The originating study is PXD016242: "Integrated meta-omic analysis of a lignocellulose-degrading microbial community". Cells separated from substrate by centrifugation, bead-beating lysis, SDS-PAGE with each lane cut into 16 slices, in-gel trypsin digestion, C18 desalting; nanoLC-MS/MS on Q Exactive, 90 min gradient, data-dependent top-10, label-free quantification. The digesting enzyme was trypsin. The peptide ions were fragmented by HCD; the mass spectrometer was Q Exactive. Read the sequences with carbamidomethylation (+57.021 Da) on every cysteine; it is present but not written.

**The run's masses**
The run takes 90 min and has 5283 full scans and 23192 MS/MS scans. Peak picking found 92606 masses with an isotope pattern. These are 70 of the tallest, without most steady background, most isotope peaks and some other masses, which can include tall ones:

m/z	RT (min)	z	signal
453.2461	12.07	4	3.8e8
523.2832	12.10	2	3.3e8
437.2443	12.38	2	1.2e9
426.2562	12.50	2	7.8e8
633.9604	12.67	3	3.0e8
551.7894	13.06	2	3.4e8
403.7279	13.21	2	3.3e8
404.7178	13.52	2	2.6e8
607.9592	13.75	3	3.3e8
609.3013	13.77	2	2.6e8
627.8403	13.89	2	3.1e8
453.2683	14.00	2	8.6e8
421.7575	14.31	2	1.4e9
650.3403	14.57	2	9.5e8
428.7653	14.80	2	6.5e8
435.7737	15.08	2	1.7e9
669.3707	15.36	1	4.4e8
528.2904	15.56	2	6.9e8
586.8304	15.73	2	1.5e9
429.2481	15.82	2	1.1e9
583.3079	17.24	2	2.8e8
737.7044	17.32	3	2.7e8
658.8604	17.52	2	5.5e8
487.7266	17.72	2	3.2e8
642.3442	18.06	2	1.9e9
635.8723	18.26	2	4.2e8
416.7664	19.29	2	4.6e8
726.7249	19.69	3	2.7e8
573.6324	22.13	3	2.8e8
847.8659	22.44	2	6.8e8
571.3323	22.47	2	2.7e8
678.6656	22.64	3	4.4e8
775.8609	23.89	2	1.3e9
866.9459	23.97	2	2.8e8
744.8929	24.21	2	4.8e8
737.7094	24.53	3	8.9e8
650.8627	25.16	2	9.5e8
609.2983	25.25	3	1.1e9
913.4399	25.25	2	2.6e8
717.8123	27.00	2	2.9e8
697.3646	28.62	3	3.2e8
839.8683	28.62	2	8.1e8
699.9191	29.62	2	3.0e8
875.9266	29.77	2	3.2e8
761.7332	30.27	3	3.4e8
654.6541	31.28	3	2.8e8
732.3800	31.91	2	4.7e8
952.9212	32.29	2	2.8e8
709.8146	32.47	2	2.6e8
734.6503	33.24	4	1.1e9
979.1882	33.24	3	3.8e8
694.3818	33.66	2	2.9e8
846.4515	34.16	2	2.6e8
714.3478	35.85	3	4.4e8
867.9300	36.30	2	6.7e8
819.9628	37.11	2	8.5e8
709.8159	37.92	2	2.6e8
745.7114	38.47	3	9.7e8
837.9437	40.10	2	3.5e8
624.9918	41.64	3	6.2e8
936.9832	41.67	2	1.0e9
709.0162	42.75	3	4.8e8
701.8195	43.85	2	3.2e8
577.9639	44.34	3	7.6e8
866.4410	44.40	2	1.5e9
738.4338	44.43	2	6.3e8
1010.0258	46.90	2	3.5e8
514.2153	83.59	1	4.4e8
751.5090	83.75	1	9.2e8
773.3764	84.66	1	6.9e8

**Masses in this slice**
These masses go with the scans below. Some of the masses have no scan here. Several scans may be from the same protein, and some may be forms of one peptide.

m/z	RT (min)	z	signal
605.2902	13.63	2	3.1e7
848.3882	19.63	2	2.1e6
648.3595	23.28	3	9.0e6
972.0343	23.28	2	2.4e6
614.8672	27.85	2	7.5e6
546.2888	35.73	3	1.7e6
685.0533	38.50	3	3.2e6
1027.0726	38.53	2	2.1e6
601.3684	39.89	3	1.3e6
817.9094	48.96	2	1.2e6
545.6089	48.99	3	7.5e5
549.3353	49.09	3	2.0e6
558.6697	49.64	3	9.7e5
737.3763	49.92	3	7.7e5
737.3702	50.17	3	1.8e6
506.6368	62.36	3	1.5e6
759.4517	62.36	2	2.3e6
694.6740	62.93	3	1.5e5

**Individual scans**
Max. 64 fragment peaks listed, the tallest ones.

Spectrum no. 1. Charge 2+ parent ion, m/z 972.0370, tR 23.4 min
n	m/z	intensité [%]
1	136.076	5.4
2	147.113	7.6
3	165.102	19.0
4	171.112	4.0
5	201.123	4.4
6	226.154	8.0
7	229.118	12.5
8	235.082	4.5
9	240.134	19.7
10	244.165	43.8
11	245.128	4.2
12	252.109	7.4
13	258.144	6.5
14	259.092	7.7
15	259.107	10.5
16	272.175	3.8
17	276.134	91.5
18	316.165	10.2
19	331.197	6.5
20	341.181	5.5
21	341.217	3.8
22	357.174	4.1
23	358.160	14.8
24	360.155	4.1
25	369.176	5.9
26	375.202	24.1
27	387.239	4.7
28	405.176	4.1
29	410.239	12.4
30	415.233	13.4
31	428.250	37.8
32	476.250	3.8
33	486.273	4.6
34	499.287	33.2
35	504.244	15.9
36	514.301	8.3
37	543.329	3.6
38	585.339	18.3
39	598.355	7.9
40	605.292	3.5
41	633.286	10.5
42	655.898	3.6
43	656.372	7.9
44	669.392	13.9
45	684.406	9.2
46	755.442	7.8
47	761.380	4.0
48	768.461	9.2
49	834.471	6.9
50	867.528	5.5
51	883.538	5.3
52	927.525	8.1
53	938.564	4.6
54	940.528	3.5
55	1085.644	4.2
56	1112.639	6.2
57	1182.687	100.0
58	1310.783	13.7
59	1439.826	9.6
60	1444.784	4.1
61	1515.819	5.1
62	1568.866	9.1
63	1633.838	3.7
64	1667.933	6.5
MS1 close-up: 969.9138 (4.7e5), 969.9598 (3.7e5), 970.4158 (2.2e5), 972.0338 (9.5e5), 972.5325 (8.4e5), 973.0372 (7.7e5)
Proposed sequence: FQVEEKPFAVVAVAPSPK
Probability correct: 99%
Source protein: DAK2 domain protein (COPRO5265_0277, B5Y797, Coprothermobacter proteolyticus)
Labelled peaks: 147.113 = y1, 171.112 = int. AV, 201.123 = int. VE-CO, 226.154 = y2-H2O, 229.118 = int. VE, 240.134 = int. EK-H2O, 244.165 = y2, 245.128 = int. PF, 258.144 = int. EK, 259.092 = int. EE, 259.107 = b2-NH3, 276.134 = b2, 316.165 = int. PFA, 331.197 = y3, 341.217 = int. AVVA, 357.174 = int. QVE, 358.160 = int. VEE, 375.202 = b3, 410.239 = y4-H2O, 415.233 = int. PFAV, 428.250 = y4, 476.250 = a4, 499.287 = y5, 504.244 = b4, 514.301 = int. PFAVV, 585.339 = int. PFAVVA, 598.355 = y6, 605.292 = a5, 633.286 = b5, 655.898 = y13(2+), 669.392 = y7, 761.380 = b6, 768.461 = y8, 834.471 = y16(2+), 867.528 = y9, 938.564 = y10, 1182.687 = y12, 1310.783 = y13, 1439.826 = y14, 1444.784 = b13, 1515.819 = b14, 1568.866 = y15, 1667.933 = y16

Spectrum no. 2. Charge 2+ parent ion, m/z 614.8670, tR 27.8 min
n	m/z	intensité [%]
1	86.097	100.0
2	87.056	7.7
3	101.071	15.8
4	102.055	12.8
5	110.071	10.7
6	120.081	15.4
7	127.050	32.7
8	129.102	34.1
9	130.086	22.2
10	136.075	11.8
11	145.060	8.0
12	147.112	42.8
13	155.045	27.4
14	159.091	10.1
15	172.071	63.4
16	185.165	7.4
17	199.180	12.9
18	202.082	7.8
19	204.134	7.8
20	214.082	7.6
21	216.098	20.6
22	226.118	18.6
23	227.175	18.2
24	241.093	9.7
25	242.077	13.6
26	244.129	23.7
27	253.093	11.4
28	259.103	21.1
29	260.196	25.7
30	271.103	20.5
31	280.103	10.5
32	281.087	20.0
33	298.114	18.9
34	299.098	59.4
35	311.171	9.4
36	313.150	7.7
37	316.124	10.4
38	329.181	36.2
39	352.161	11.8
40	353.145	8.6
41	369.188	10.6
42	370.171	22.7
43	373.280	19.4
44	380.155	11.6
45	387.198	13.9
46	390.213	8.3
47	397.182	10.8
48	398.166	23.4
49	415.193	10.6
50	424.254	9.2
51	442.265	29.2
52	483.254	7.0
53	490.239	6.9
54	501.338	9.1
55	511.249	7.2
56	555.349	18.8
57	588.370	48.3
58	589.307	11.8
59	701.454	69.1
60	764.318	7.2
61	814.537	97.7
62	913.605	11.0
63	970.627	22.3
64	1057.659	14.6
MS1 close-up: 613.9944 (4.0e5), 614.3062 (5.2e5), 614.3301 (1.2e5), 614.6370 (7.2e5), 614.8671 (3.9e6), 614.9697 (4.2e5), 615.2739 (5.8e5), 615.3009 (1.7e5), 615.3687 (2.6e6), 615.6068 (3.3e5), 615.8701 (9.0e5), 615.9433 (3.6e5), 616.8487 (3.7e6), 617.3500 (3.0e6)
Proposed sequence: GNSGVILSQILK
Probability correct: 99%
Source protein: DAK2 domain protein (COPRO5265_0277, B5Y797, Coprothermobacter proteolyticus)
Labelled peaks: 86.097 = Imm-L/I, 87.056 = Imm-N, 101.071 = Imm-Q, 127.050 = int. SG-H2O, 129.102 = y1-H2O, 130.086 = y1-NH3, 145.060 = int. SG, 147.112 = y1, 155.045 = b2-NH3, 172.071 = b2, 199.180 = int. IL-CO, 202.082 = int. NS, 216.098 = int. SQ, 226.118 = int. SGV-H2O, 227.175 = int. IL, 241.093 = b3-H2O, 242.077 = b3-NH3, 244.129 = int. SGV, 259.103 = b3, 260.196 = y2, 298.114 = b4-H2O, 299.098 = b4-NH3, 311.171 = int. LSQ-H2O, 316.124 = b4, 329.181 = int. LSQ, 373.280 = y3, 387.198 = a5, 397.182 = b5-H2O, 398.166 = b5-NH3, 415.193 = b5, 442.265 = int. ILSQ, 501.338 = y4, 511.249 = b6-NH3, 588.370 = y5, 701.454 = y6, 814.537 = y7, 913.605 = y8, 970.627 = y9, 1057.659 = y10

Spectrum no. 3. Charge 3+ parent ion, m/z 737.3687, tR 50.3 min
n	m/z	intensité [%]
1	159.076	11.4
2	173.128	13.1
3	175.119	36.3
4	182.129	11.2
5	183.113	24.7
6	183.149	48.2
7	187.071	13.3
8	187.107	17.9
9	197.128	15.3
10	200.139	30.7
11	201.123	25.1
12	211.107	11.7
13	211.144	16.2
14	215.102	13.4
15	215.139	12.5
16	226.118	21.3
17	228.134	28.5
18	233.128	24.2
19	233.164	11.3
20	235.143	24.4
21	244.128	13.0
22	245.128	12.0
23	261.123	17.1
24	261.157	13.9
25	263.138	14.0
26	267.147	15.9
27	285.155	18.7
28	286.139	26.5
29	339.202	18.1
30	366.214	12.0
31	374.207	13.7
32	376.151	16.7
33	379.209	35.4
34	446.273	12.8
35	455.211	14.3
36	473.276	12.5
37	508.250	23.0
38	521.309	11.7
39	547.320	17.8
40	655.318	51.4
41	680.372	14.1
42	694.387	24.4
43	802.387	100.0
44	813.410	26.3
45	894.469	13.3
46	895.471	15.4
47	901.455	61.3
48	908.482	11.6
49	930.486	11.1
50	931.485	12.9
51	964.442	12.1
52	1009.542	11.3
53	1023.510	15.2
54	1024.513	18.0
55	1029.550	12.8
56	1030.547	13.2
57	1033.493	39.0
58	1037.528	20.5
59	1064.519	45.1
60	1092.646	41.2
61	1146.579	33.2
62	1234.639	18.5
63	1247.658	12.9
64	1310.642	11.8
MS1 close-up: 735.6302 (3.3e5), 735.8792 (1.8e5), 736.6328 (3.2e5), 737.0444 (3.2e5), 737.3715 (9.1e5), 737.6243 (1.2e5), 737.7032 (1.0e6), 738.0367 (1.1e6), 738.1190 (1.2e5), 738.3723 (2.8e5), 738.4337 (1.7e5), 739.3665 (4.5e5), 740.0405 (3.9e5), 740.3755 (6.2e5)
Proposed sequence: KADVVDAGGYGLYVFFEGFR
Probability correct: 99%
Source protein: DAK2 domain protein (COPRO5265_0277, B5Y797, Coprothermobacter proteolyticus)
Labelled peaks: 175.119 = y1, 182.129 = b2-H2O, 183.113 = b2-NH3, 200.139 = b2, 286.139 = int. ADV, 379.209 = y3, 508.250 = y4, 655.318 = y5, 802.387 = y6, 813.410 = b9, 901.455 = y7, 1033.493 = b11, 1064.519 = y8, 1146.579 = b12

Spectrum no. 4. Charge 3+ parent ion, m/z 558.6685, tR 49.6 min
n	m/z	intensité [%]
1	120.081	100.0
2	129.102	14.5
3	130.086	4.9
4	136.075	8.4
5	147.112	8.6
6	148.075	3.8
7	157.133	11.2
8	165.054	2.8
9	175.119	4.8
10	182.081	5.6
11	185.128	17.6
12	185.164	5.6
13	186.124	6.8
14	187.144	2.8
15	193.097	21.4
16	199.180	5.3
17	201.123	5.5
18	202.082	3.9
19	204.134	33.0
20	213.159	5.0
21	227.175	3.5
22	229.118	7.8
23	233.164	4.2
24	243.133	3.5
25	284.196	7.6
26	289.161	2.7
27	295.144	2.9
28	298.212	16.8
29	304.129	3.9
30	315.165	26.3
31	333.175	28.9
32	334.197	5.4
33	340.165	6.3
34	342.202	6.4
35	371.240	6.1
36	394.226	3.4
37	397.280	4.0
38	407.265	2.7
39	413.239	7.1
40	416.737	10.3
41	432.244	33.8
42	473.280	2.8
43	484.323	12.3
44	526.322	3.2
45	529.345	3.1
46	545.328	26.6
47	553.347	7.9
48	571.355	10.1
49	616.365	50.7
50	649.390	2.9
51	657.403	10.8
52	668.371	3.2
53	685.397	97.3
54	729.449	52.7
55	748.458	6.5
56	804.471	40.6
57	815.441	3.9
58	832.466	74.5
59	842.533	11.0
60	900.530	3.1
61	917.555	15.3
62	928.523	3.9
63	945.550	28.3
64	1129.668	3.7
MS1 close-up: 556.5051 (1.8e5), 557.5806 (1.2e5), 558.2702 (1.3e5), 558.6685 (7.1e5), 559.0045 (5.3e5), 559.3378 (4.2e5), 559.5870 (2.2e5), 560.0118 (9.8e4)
Proposed sequence: RLTLSNFLLAIVEGK
Probability correct: 99%
Source protein: DAK2 domain protein (COPRO5265_0277, B5Y797, Coprothermobacter proteolyticus)
Labelled peaks: 120.081 = Imm-F, 129.102 = y1-H2O, 130.086 = y1-NH3, 147.112 = y1, 157.133 = int. LA-CO, 185.128 = int. LA, 185.164 = int. IV-CO, 186.124 = b3(2+), 199.180 = int. LL-CO, 201.123 = int. LS, 202.082 = int. SN, 204.134 = y2, 213.159 = int. IV, 227.175 = int. LL, 229.118 = int. VE, 284.196 = int. AIV, 298.212 = int. LLA, 315.165 = y3-H2O, 333.175 = y3, 334.197 = b6-H2O(2+), 342.202 = int. IVE, 371.240 = b3, 397.280 = int. LAIV, 413.239 = int. AIVE, 416.737 = b7(2+), 432.244 = y4, 473.280 = b8(2+), 484.323 = b4, 545.328 = y5, 553.347 = b5-H2O, 571.355 = b5, 616.365 = y6, 657.403 = a6, 668.371 = b6-NH3, 685.397 = b6, 729.449 = y7, 804.471 = a7, 815.441 = b7-NH3, 832.466 = b7, 842.533 = y8, 917.555 = a8, 928.523 = b8-NH3, 945.550 = b8, 1129.668 = b10

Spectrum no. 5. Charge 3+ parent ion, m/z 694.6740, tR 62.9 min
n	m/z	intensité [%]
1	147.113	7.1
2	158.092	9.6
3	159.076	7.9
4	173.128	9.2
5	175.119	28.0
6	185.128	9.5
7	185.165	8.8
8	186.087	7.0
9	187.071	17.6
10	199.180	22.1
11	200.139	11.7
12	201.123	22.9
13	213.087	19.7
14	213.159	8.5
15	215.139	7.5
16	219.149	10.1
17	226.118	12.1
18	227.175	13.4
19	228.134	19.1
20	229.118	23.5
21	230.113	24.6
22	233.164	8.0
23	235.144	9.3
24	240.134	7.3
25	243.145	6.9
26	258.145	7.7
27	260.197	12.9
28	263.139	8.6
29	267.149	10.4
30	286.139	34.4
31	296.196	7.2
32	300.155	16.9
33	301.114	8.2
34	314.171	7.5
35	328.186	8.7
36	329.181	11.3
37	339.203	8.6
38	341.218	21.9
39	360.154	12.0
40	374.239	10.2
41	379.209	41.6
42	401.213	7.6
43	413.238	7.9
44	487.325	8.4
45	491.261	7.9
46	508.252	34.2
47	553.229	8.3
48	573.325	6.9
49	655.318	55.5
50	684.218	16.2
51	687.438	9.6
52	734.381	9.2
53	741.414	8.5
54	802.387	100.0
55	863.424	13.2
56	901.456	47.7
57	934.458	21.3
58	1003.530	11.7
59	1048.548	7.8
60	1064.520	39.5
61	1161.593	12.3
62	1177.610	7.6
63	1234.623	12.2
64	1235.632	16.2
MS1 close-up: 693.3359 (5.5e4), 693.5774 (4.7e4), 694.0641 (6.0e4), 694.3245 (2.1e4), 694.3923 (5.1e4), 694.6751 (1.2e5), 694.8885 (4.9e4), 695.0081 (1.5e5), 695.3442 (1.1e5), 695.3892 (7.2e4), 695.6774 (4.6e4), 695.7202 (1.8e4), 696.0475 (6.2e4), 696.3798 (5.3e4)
Against scan 3, the neutral mass is about 128.08 Da lighter. Shared peaks include scan 3's y1, y3, y4, y5, y6, y7 and y8.
Proposed sequence: ADVVDAGGYGLYVFFEGFR
Probability correct: 90%
Source protein: DAK2 domain protein (COPRO5265_0277, B5Y797, Coprothermobacter proteolyticus)
Labelled peaks: 158.092 = y1-NH3, 159.076 = a2, 175.119 = y1, 186.087 = int. AGG, 187.071 = b2, 235.144 = int. YV-CO, 258.145 = a3, 263.139 = int. YV, 286.139 = b3, 301.114 = int. DAGG, 314.171 = int. DVV, 379.209 = y3, 508.252 = y4, 655.318 = y5, 802.387 = y6, 901.456 = y7, 1064.520 = y8, 1177.610 = y9, 1234.623 = y10, 1235.632 = y10 isotope

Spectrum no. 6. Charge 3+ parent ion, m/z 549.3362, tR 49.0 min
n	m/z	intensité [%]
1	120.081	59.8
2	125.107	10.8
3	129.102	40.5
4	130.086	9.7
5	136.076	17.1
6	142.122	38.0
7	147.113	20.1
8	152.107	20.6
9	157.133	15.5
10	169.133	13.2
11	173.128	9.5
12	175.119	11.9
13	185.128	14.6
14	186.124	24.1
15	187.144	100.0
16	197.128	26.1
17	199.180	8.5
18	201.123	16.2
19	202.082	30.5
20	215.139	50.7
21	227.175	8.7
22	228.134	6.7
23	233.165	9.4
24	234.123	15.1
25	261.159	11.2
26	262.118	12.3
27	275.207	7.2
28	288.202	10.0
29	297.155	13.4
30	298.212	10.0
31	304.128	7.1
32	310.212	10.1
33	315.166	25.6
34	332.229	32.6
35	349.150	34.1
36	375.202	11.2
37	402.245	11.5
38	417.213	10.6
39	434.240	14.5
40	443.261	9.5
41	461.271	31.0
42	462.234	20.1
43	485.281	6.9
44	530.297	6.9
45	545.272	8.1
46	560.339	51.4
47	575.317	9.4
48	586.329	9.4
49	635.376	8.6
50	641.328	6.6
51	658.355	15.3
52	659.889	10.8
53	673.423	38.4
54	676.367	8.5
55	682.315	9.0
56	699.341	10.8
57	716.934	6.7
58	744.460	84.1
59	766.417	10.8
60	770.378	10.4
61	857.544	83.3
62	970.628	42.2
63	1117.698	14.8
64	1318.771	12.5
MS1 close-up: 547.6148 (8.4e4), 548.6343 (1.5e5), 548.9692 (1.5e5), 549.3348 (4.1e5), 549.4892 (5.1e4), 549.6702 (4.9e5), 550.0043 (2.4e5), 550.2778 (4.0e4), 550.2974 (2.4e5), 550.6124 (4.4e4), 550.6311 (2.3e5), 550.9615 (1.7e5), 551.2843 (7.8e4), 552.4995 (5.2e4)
Proposed sequence: LTLSNFLLAIVEGKK
Probability correct: 99%
Source protein: DAK2 domain protein (COPRO5265_0277, B5Y797, Coprothermobacter proteolyticus)
Labelled peaks: 120.081 = Imm-F, 129.102 = y1-H2O, 130.086 = y1-NH3, 147.113 = y1, 157.133 = int. LA-CO, 173.128 = int. LS-CO, 185.128 = int. LA, 186.124 = int. GK, 187.144 = a2, 197.128 = b2-H2O, 199.180 = int. LL-CO, 201.123 = int. LS, 202.082 = int. SN, 215.139 = b2, 227.175 = int. LL, 233.165 = int. FL-CO, 234.123 = int. NF-CO, 261.159 = int. FL, 262.118 = int. NF, 275.207 = y2, 297.155 = int. LSN-H2O, 298.212 = int. LLA, 310.212 = b3-H2O, 315.166 = int. LSN, 332.229 = y3, 349.150 = int. SNF, 375.202 = int. NFL, 443.261 = y4-H2O, 461.271 = y4, 462.234 = int. LSNF, 560.339 = y5, 658.355 = b6-H2O, 659.889 = y12(2+), 673.423 = y6, 676.367 = b6, 744.460 = y7, 857.544 = y8, 970.628 = y9, 1117.698 = y10, 1318.771 = y12

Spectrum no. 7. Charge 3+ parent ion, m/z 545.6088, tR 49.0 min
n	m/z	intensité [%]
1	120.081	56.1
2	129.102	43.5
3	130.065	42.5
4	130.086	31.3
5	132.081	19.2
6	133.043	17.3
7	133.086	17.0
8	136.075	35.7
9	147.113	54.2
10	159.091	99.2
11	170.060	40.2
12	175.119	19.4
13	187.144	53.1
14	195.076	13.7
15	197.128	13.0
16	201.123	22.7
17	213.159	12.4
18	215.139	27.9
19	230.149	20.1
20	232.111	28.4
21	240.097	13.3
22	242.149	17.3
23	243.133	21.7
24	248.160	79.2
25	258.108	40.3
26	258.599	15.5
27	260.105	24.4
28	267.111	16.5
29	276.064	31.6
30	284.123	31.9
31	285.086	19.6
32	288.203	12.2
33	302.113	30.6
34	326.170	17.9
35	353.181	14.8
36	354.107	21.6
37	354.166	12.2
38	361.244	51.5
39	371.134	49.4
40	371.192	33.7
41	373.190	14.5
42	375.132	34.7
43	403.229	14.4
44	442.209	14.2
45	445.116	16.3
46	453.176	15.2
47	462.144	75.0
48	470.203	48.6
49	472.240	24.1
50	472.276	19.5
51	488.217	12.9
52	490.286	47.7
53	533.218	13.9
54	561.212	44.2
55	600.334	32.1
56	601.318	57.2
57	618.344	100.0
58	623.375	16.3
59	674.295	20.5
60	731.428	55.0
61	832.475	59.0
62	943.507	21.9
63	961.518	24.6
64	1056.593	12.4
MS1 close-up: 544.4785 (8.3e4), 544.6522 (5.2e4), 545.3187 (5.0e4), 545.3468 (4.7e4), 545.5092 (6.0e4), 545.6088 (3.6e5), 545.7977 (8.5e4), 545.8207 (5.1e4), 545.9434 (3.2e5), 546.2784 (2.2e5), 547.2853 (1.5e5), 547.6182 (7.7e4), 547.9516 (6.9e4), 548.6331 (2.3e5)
Proposed sequence: WDCVLETLQELTK
Probability correct: 99%
Source protein: DAK2 domain protein (COPRO5265_0277, B5Y797, Coprothermobacter proteolyticus)
Labelled peaks: 129.102 = y1-H2O, 130.086 = y1-NH3, 133.043 = Imm-C(cam), 147.113 = y1, 159.091 = Imm-W, 187.144 = int. TL-CO, 197.128 = int. TL-H2O, 213.159 = int. VL, 215.139 = int. TL, 230.149 = y2-H2O, 232.111 = int. CV-CO, 240.097 = int. QE-H2O, 242.149 = int. LQ, 243.133 = int. LE, 248.160 = y2, 258.108 = int. QE, 260.105 = int. CV, 276.064 = int. DC, 302.113 = b2, 353.181 = int. LQE-H2O, 361.244 = y3, 371.192 = int. LQE, 373.190 = int. CVL, 375.132 = int. DCV, 462.144 = b3, 472.240 = int. ETLQ, 472.276 = y4-H2O, 488.217 = int. DCVL, 490.286 = y4, 533.218 = a4, 561.212 = b4, 600.334 = y5-H2O, 601.318 = y5-NH3, 618.344 = y5, 674.295 = b5, 731.428 = y6, 832.475 = y7, 943.507 = y8-H2O, 961.518 = y8, 1056.593 = y9-H2O

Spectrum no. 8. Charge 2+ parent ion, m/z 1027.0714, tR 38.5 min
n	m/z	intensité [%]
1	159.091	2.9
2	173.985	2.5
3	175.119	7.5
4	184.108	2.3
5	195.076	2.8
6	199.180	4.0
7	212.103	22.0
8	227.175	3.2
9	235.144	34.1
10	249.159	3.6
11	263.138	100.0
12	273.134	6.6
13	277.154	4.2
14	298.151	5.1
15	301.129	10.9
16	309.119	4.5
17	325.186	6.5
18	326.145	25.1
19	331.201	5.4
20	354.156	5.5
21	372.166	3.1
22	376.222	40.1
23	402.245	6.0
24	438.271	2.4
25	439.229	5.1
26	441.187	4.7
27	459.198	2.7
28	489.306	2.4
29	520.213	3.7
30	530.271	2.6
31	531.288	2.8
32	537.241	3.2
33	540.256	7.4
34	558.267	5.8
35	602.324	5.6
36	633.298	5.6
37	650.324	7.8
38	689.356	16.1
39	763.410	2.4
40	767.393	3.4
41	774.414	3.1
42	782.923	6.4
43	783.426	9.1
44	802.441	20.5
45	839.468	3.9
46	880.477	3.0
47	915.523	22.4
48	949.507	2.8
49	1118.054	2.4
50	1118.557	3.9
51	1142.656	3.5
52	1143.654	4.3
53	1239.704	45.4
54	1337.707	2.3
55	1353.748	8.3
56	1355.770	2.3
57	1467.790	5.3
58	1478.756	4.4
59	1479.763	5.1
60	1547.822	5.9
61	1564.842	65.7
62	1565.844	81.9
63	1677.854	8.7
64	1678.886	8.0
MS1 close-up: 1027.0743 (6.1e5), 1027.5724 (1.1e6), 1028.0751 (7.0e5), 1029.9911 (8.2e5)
Proposed sequence: VYILPNNPNIILSAEQVR
Probability correct: 99%
Source protein: DAK2 domain protein (COPRO5265_0277, B5Y797, Coprothermobacter proteolyticus)
Labelled peaks: 175.119 = y1, 184.108 = int. PN-CO, 199.180 = int. IL-CO, 212.103 = int. PN, 227.175 = int. IL, 235.144 = a2, 249.159 = int. YI-CO, 263.138 = b2, 277.154 = int. YI, 325.186 = int. LPN, 326.145 = int. PNN, 376.222 = b3, 402.245 = y3, 438.271 = int. ILPN, 439.229 = int. LPNN, 489.306 = b4, 531.288 = y4, 537.241 = int. PNNPN, 602.324 = y5, 650.324 = int. PNNPNI, 689.356 = y6, 774.414 = y14-NH3(2+), 782.923 = y14(2+), 783.426 = y14(2+) isotope, 802.441 = y7, 839.468 = y15(2+), 915.523 = y8, 1142.656 = y10, 1143.654 = y10 isotope, 1239.704 = y11, 1353.748 = y12, 1467.790 = y13, 1547.822 = y14-NH3, 1564.842 = y14, 1565.844 = y14 isotope

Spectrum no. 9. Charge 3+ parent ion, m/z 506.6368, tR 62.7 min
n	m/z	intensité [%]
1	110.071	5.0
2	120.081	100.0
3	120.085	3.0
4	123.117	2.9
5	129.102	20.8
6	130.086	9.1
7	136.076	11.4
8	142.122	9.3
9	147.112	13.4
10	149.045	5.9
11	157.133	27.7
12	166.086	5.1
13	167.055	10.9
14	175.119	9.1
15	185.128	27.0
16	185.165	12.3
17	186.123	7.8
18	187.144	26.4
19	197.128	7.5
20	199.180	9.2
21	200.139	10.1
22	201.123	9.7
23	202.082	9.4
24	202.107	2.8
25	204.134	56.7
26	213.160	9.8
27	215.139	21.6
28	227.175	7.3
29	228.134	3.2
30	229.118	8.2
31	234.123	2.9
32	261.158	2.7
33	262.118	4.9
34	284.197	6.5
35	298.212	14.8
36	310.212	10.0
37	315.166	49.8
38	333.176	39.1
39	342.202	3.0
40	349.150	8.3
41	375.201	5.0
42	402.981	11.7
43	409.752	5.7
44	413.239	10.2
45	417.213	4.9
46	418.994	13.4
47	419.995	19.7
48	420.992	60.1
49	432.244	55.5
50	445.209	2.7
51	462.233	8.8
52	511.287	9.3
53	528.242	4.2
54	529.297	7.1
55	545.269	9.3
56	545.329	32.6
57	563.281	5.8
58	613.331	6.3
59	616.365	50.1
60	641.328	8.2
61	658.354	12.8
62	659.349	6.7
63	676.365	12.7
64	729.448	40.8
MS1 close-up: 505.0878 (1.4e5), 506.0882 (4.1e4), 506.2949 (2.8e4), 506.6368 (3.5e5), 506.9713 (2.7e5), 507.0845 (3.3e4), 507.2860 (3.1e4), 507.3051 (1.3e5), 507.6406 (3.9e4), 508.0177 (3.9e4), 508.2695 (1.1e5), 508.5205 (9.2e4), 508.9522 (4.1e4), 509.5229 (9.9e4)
Against scan 6, the neutral mass is about 128.10 Da lighter. The peaks in common include scan 6's b2, b6 and y1. Shifted by that mass: scan 6's y3 to 204.134 (y2 here), y4 to 333.176 (y3 here), y5 to 432.244 (y4 here), y6 to 545.329 (y5 here), y7 to 616.365 (y6 here).
Proposed sequence: LTLSNFLLAIVEGK
Probability correct: 99%
Source protein: DAK2 domain protein (COPRO5265_0277, B5Y797, Coprothermobacter proteolyticus)
Labelled peaks: 120.081 = Imm-F, 129.102 = y1-H2O, 130.086 = y1-NH3, 147.112 = y1, 157.133 = int. LA-CO, 185.128 = int. LA, 185.165 = int. IV-CO, 186.123 = y2-H2O, 187.144 = a2, 197.128 = b2-H2O, 199.180 = int. LL-CO, 201.123 = int. LS, 202.082 = int. SN, 204.134 = y2, 213.160 = int. IV, 215.139 = b2, 227.175 = int. LL, 229.118 = int. VE, 234.123 = int. NF-CO, 261.158 = int. FL, 262.118 = int. NF, 284.197 = int. AIV, 298.212 = int. LLA, 310.212 = b3-H2O, 315.166 = y3-H2O, 333.176 = y3, 342.202 = int. IVE, 349.150 = int. SNF, 375.201 = int. NFL, 413.239 = int. AIVE, 432.244 = y4, 462.233 = int. LSNF, 511.287 = b5-H2O, 529.297 = b5, 545.329 = y5, 616.365 = y6, 658.354 = b6-H2O, 676.365 = b6, 729.448 = y7

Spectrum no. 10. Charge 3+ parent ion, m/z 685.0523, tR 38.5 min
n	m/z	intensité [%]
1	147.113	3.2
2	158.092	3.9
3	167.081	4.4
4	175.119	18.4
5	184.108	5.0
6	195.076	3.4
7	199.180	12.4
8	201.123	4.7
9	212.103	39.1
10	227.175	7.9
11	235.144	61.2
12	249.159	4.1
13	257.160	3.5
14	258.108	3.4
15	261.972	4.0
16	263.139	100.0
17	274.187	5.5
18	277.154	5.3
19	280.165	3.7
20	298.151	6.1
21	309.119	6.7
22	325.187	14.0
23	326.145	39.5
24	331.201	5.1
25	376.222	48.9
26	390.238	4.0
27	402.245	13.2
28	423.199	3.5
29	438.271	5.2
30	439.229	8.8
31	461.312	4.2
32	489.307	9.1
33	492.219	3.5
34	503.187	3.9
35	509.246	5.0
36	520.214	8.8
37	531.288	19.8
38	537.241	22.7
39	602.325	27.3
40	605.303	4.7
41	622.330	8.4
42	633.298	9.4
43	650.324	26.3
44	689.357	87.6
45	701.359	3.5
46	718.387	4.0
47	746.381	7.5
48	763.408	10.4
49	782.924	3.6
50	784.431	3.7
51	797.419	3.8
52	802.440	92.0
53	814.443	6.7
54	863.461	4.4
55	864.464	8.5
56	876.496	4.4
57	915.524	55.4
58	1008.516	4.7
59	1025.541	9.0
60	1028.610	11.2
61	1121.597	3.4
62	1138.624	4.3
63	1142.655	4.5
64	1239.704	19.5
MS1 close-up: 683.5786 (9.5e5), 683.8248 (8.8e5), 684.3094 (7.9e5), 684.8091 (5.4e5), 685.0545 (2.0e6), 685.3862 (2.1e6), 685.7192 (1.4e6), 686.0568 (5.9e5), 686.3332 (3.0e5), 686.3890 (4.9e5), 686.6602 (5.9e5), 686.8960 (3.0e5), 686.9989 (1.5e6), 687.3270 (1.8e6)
The same neutral mass as scan 8, in a different charge state and at about the same time. The peaks in common include scan 8's y4, y5, y6, y7, y8, y10, y11 and y14(2+).
Proposed sequence: VYILPNNPNIILSAEQVR
Probability correct: 99%
Source protein: DAK2 domain protein (COPRO5265_0277, B5Y797, Coprothermobacter proteolyticus)
Labelled peaks: 158.092 = y1-NH3, 175.119 = y1, 184.108 = int. PN-CO, 199.180 = int. IL-CO, 201.123 = int. LS, 212.103 = int. PN, 227.175 = int. IL, 235.144 = a2, 249.159 = int. YI-CO, 257.160 = y2-NH3, 258.108 = int. EQ, 263.139 = b2, 274.187 = y2, 277.154 = int. YI, 325.187 = int. LPN, 326.145 = int. PNN, 376.222 = b3, 390.238 = int. YIL, 402.245 = y3, 423.199 = int. PNNP, 438.271 = int. ILPN, 439.229 = int. LPNN, 461.312 = a4, 489.307 = b4, 531.288 = y4, 537.241 = int. PNNPN, 602.325 = y5, 650.324 = int. PNNPNI, 689.357 = y6, 782.924 = y14(2+), 784.431 = y7-H2O, 797.419 = b7-NH3, 802.440 = y7, 814.443 = b7, 915.524 = y8, 1008.516 = b9-NH3, 1025.541 = b9, 1028.610 = y9, 1121.597 = b10-NH3, 1138.624 = b10, 1142.655 = y10, 1239.704 = y11

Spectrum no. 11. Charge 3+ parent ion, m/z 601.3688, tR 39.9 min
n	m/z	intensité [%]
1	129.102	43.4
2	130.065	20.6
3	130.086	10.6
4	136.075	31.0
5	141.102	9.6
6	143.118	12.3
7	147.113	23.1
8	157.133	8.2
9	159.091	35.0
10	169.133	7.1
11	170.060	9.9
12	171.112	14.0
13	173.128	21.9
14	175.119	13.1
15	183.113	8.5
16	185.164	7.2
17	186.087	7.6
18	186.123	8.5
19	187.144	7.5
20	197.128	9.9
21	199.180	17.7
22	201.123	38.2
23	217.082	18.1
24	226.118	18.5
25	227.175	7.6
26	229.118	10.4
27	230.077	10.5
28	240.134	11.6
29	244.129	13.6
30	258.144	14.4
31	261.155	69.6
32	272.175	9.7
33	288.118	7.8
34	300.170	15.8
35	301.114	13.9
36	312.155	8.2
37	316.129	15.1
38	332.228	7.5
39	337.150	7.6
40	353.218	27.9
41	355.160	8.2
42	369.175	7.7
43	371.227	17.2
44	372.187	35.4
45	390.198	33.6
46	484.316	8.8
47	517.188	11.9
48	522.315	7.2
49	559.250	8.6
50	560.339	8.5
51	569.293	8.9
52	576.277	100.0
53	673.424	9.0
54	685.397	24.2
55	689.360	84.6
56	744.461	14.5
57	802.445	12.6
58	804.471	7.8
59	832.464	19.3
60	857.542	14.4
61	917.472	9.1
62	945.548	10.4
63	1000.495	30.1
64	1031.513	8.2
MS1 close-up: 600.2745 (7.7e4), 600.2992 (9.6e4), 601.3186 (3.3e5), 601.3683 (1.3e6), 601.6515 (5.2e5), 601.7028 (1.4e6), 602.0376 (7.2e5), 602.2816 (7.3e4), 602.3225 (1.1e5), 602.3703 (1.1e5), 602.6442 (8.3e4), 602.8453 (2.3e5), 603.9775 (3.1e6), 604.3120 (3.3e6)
Compared with scan 4, the neutral mass is about 128.10 Da heavier. Recurring here: scan 4's b3(2+), b6, b7, b8 and y1. Moved by the same mass: scan 4's y2 to 332.228 (y3 here), y4 to 560.339 (y5 here), y5 to 673.424 (y6 here), y6 to 744.461 (y7 here), y7 to 857.542 (y8 here).
Proposed sequence: RLTLSNFLLAIVEGKK
Probability correct: 90%
Source protein: DAK2 domain protein (COPRO5265_0277, B5Y797, Coprothermobacter proteolyticus)
Labelled peaks: 129.102 = y1-H2O, 130.086 = y1-NH3, 147.113 = y1, 186.123 = b3(2+), 332.228 = y3, 560.339 = y5, 673.424 = y6, 685.397 = b6, 744.461 = y7, 804.471 = a7, 832.464 = b7, 857.542 = y8, 945.548 = b8
Further peaks fit a co-eluting peptide: LGISLSEANDIIWENK/3 at m/z 601.31, with 171.112 = b2, 261.155 = y2, 371.227 = b4, 390.198 = y3, 576.277 = y4, 689.360 = y5, 802.445 = y6, 917.472 = y7, 1000.495 = b10, 1031.513 = y8

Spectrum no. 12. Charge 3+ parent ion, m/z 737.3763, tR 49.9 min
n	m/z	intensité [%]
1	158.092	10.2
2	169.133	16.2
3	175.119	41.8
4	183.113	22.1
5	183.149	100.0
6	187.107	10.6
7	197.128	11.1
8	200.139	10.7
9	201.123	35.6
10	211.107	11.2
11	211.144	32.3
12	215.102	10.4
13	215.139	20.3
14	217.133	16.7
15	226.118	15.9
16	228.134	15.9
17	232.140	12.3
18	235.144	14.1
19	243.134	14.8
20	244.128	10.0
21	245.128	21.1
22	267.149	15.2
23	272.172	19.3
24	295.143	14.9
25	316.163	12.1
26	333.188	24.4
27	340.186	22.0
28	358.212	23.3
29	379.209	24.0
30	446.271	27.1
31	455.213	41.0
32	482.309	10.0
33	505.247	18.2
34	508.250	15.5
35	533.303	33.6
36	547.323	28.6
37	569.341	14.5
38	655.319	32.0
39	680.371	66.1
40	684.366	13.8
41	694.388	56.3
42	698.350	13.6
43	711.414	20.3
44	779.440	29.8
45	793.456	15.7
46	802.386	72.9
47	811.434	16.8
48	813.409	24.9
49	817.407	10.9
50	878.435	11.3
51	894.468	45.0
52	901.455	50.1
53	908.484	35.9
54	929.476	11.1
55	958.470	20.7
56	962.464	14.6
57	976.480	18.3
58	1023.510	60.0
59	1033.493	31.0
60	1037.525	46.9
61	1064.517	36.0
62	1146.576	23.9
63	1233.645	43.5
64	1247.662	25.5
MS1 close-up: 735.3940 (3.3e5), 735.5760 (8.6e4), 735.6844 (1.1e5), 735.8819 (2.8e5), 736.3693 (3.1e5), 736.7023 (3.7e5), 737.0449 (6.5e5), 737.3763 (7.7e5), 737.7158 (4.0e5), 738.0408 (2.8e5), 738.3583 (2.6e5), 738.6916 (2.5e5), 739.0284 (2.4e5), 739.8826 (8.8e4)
Same precursor as scan 3 and at about the same time. Shared peaks include that scan's b12, y1, y3, y4, y5, y6, y7 and y8.
Proposed sequence: KADVVDAGGYGLYVFFEGFR
Probability correct: 90%
Source protein: DAK2 domain protein (COPRO5265_0277, B5Y797, Coprothermobacter proteolyticus)
Labelled peaks: 158.092 = y1-NH3, 175.119 = y1, 183.113 = b2-NH3, 200.139 = b2, 379.209 = y3, 508.250 = y4, 655.319 = y5, 802.386 = y6, 813.409 = b9, 901.455 = y7, 958.470 = b10-H2O, 976.480 = b10, 1033.493 = b11, 1064.517 = y8, 1146.576 = b12
Further peaks fit a co-eluting peptide: EVDKPFLM(+15.99)PIEDVFSITGR/3 at m/z 737.05, with 232.140 = y2, 333.188 = y3, 446.271 = y4, 533.303 = y5, 680.371 = y6, 779.440 = y7, 894.468 = y8, 1023.510 = y9, 1233.645 = y11

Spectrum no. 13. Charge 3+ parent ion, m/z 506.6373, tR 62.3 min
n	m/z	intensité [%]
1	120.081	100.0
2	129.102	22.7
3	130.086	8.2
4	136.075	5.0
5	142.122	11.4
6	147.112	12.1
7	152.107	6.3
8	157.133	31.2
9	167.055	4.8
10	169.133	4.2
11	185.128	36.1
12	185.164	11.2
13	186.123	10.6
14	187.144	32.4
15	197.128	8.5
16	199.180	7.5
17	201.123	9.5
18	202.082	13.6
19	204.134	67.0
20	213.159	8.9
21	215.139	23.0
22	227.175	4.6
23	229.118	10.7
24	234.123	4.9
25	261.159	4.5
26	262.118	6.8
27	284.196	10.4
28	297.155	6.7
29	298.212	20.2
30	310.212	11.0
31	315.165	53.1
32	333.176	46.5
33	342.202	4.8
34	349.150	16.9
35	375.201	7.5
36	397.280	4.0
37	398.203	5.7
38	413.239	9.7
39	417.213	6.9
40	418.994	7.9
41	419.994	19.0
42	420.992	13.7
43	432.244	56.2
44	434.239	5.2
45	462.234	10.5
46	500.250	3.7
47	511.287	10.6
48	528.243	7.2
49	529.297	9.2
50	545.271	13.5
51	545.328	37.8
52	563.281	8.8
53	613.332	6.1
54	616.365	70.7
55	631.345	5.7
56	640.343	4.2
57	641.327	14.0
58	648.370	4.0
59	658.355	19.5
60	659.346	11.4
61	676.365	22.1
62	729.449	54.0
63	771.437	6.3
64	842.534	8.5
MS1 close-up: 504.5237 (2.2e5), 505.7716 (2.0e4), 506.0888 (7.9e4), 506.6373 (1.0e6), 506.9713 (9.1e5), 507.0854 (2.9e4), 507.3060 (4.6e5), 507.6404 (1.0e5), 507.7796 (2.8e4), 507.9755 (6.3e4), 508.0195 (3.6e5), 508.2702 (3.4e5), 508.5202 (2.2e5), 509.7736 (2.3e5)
Same precursor as scan 9 and at about the same time. Shared peaks include scan 9's b6, y1, y2, y3, y4, y5, y6 and y7.
Proposed sequence: LTLSNFLLAIVEGK
Probability correct: 99%
Source protein: DAK2 domain protein (COPRO5265_0277, B5Y797, Coprothermobacter proteolyticus)
Labelled peaks: 120.081 = Imm-F, 129.102 = y1-H2O, 130.086 = y1-NH3, 147.112 = y1, 157.133 = int. LA-CO, 185.128 = int. LA, 185.164 = int. IV-CO, 186.123 = y2-H2O, 187.144 = a2, 197.128 = b2-H2O, 199.180 = int. LL-CO, 201.123 = int. LS, 202.082 = int. SN, 204.134 = y2, 213.159 = int. IV, 215.139 = b2, 227.175 = int. LL, 229.118 = int. VE, 234.123 = int. NF-CO, 261.159 = int. FL, 262.118 = int. NF, 284.196 = int. AIV, 298.212 = int. LLA, 310.212 = b3-H2O, 315.165 = y3-H2O, 333.176 = y3, 342.202 = int. IVE, 349.150 = int. SNF, 375.201 = int. NFL, 397.280 = int. LAIV, 413.239 = int. AIVE, 432.244 = y4, 462.234 = int. LSNF, 511.287 = b5-H2O, 529.297 = b5, 545.328 = y5, 616.365 = y6, 648.370 = a6, 658.355 = b6-H2O, 676.365 = b6, 729.449 = y7, 771.437 = b7-H2O, 842.534 = y8

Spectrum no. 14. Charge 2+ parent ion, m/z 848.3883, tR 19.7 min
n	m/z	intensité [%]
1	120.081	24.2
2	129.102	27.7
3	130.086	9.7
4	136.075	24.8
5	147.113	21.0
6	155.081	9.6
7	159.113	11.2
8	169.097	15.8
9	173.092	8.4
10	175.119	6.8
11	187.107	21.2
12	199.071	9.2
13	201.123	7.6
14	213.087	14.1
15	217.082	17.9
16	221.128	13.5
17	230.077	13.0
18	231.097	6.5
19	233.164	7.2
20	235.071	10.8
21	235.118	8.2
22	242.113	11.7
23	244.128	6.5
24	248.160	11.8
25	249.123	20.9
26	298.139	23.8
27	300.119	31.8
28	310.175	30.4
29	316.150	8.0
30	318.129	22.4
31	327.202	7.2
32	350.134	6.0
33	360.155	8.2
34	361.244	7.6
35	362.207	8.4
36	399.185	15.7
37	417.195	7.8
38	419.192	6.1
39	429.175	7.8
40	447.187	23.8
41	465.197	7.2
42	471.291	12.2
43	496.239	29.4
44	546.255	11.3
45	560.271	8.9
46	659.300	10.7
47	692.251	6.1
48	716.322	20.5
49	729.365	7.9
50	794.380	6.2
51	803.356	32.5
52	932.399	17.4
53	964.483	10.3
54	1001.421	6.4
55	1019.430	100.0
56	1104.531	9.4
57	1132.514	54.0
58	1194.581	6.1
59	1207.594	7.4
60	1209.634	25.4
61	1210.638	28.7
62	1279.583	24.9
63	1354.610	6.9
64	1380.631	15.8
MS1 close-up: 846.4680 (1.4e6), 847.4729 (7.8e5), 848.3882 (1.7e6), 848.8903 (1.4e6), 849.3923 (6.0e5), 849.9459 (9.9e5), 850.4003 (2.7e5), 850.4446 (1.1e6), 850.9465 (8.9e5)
Proposed sequence: VSETFISESGYGEYK
Probability correct: 99%
Source protein: DAK2 domain protein (COPRO5265_0277, B5Y797, Coprothermobacter proteolyticus)
Labelled peaks: 120.081 = Imm-F, 129.102 = y1-H2O, 130.086 = y1-NH3, 136.075 = Imm-Y, 147.113 = y1, 159.113 = a2, 169.097 = b2-H2O, 187.107 = b2, 199.071 = int. SE-H2O, 201.123 = int. IS, 213.087 = int. ET-H2O, 217.082 = int. SE, 221.128 = int. TF-CO, 231.097 = int. ET, 249.123 = int. TF, 298.139 = b3-H2O, 300.119 = int. SET-H2O, 310.175 = y2, 316.150 = b3, 318.129 = int. SET, 350.134 = int. YGE, 362.207 = int. TFI, 399.185 = b4-H2O, 417.195 = b4, 465.197 = int. SETF, 496.239 = y4, 546.255 = b5-H2O, 659.300 = y5, 716.322 = y6, 803.356 = y7, 932.399 = y8, 1001.421 = y9-H2O, 1019.430 = y9, 1132.514 = y10, 1279.583 = y11, 1380.631 = y12

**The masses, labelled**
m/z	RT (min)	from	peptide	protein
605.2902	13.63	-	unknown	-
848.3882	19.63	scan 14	VSETFISESGYGEYK	DAK2 domain protein (B5Y797)
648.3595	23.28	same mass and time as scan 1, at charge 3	FQVEEKPFAVVAVAPSPK	DAK2 domain protein (B5Y797)
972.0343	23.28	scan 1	FQVEEKPFAVVAVAPSPK	DAK2 domain protein (B5Y797)
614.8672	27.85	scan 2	GNSGVILSQILK	DAK2 domain protein (B5Y797)
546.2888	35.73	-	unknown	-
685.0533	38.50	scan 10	VYILPNNPNIILSAEQVR	DAK2 domain protein (B5Y797)
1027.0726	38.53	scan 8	VYILPNNPNIILSAEQVR	DAK2 domain protein (B5Y797)
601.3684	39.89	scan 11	RLTLSNFLLAIVEGKK	DAK2 domain protein (B5Y797)
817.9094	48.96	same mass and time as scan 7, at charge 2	WDCVLETLQELTK	DAK2 domain protein (B5Y797)
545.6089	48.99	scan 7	WDCVLETLQELTK	DAK2 domain protein (B5Y797)
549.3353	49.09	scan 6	LTLSNFLLAIVEGKK	DAK2 domain protein (B5Y797)
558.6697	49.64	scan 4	RLTLSNFLLAIVEGK	DAK2 domain protein (B5Y797)
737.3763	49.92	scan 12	KADVVDAGGYGLYVFFEGFR	DAK2 domain protein (B5Y797)
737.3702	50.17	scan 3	KADVVDAGGYGLYVFFEGFR	DAK2 domain protein (B5Y797)
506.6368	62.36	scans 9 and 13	LTLSNFLLAIVEGK	DAK2 domain protein (B5Y797)
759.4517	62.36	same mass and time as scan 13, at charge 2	LTLSNFLLAIVEGK	DAK2 domain protein (B5Y797)
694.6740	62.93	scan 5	ADVVDAGGYGLYVFFEGFR	DAK2 domain protein (B5Y797)

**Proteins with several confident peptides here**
- Scans 1, 2, 3, 4, 5, 6, 7, 8, 9, 10, 11, 12, 13 and 14: 11 peptides of DAK2 domain protein (COPRO5265_0277, B5Y797, Coprothermobacter proteolyticus). These scans cover residues 81-92, 105-120, 180-199, 216-230, 305-322, 361-378 and 460-472 of its 525 residues.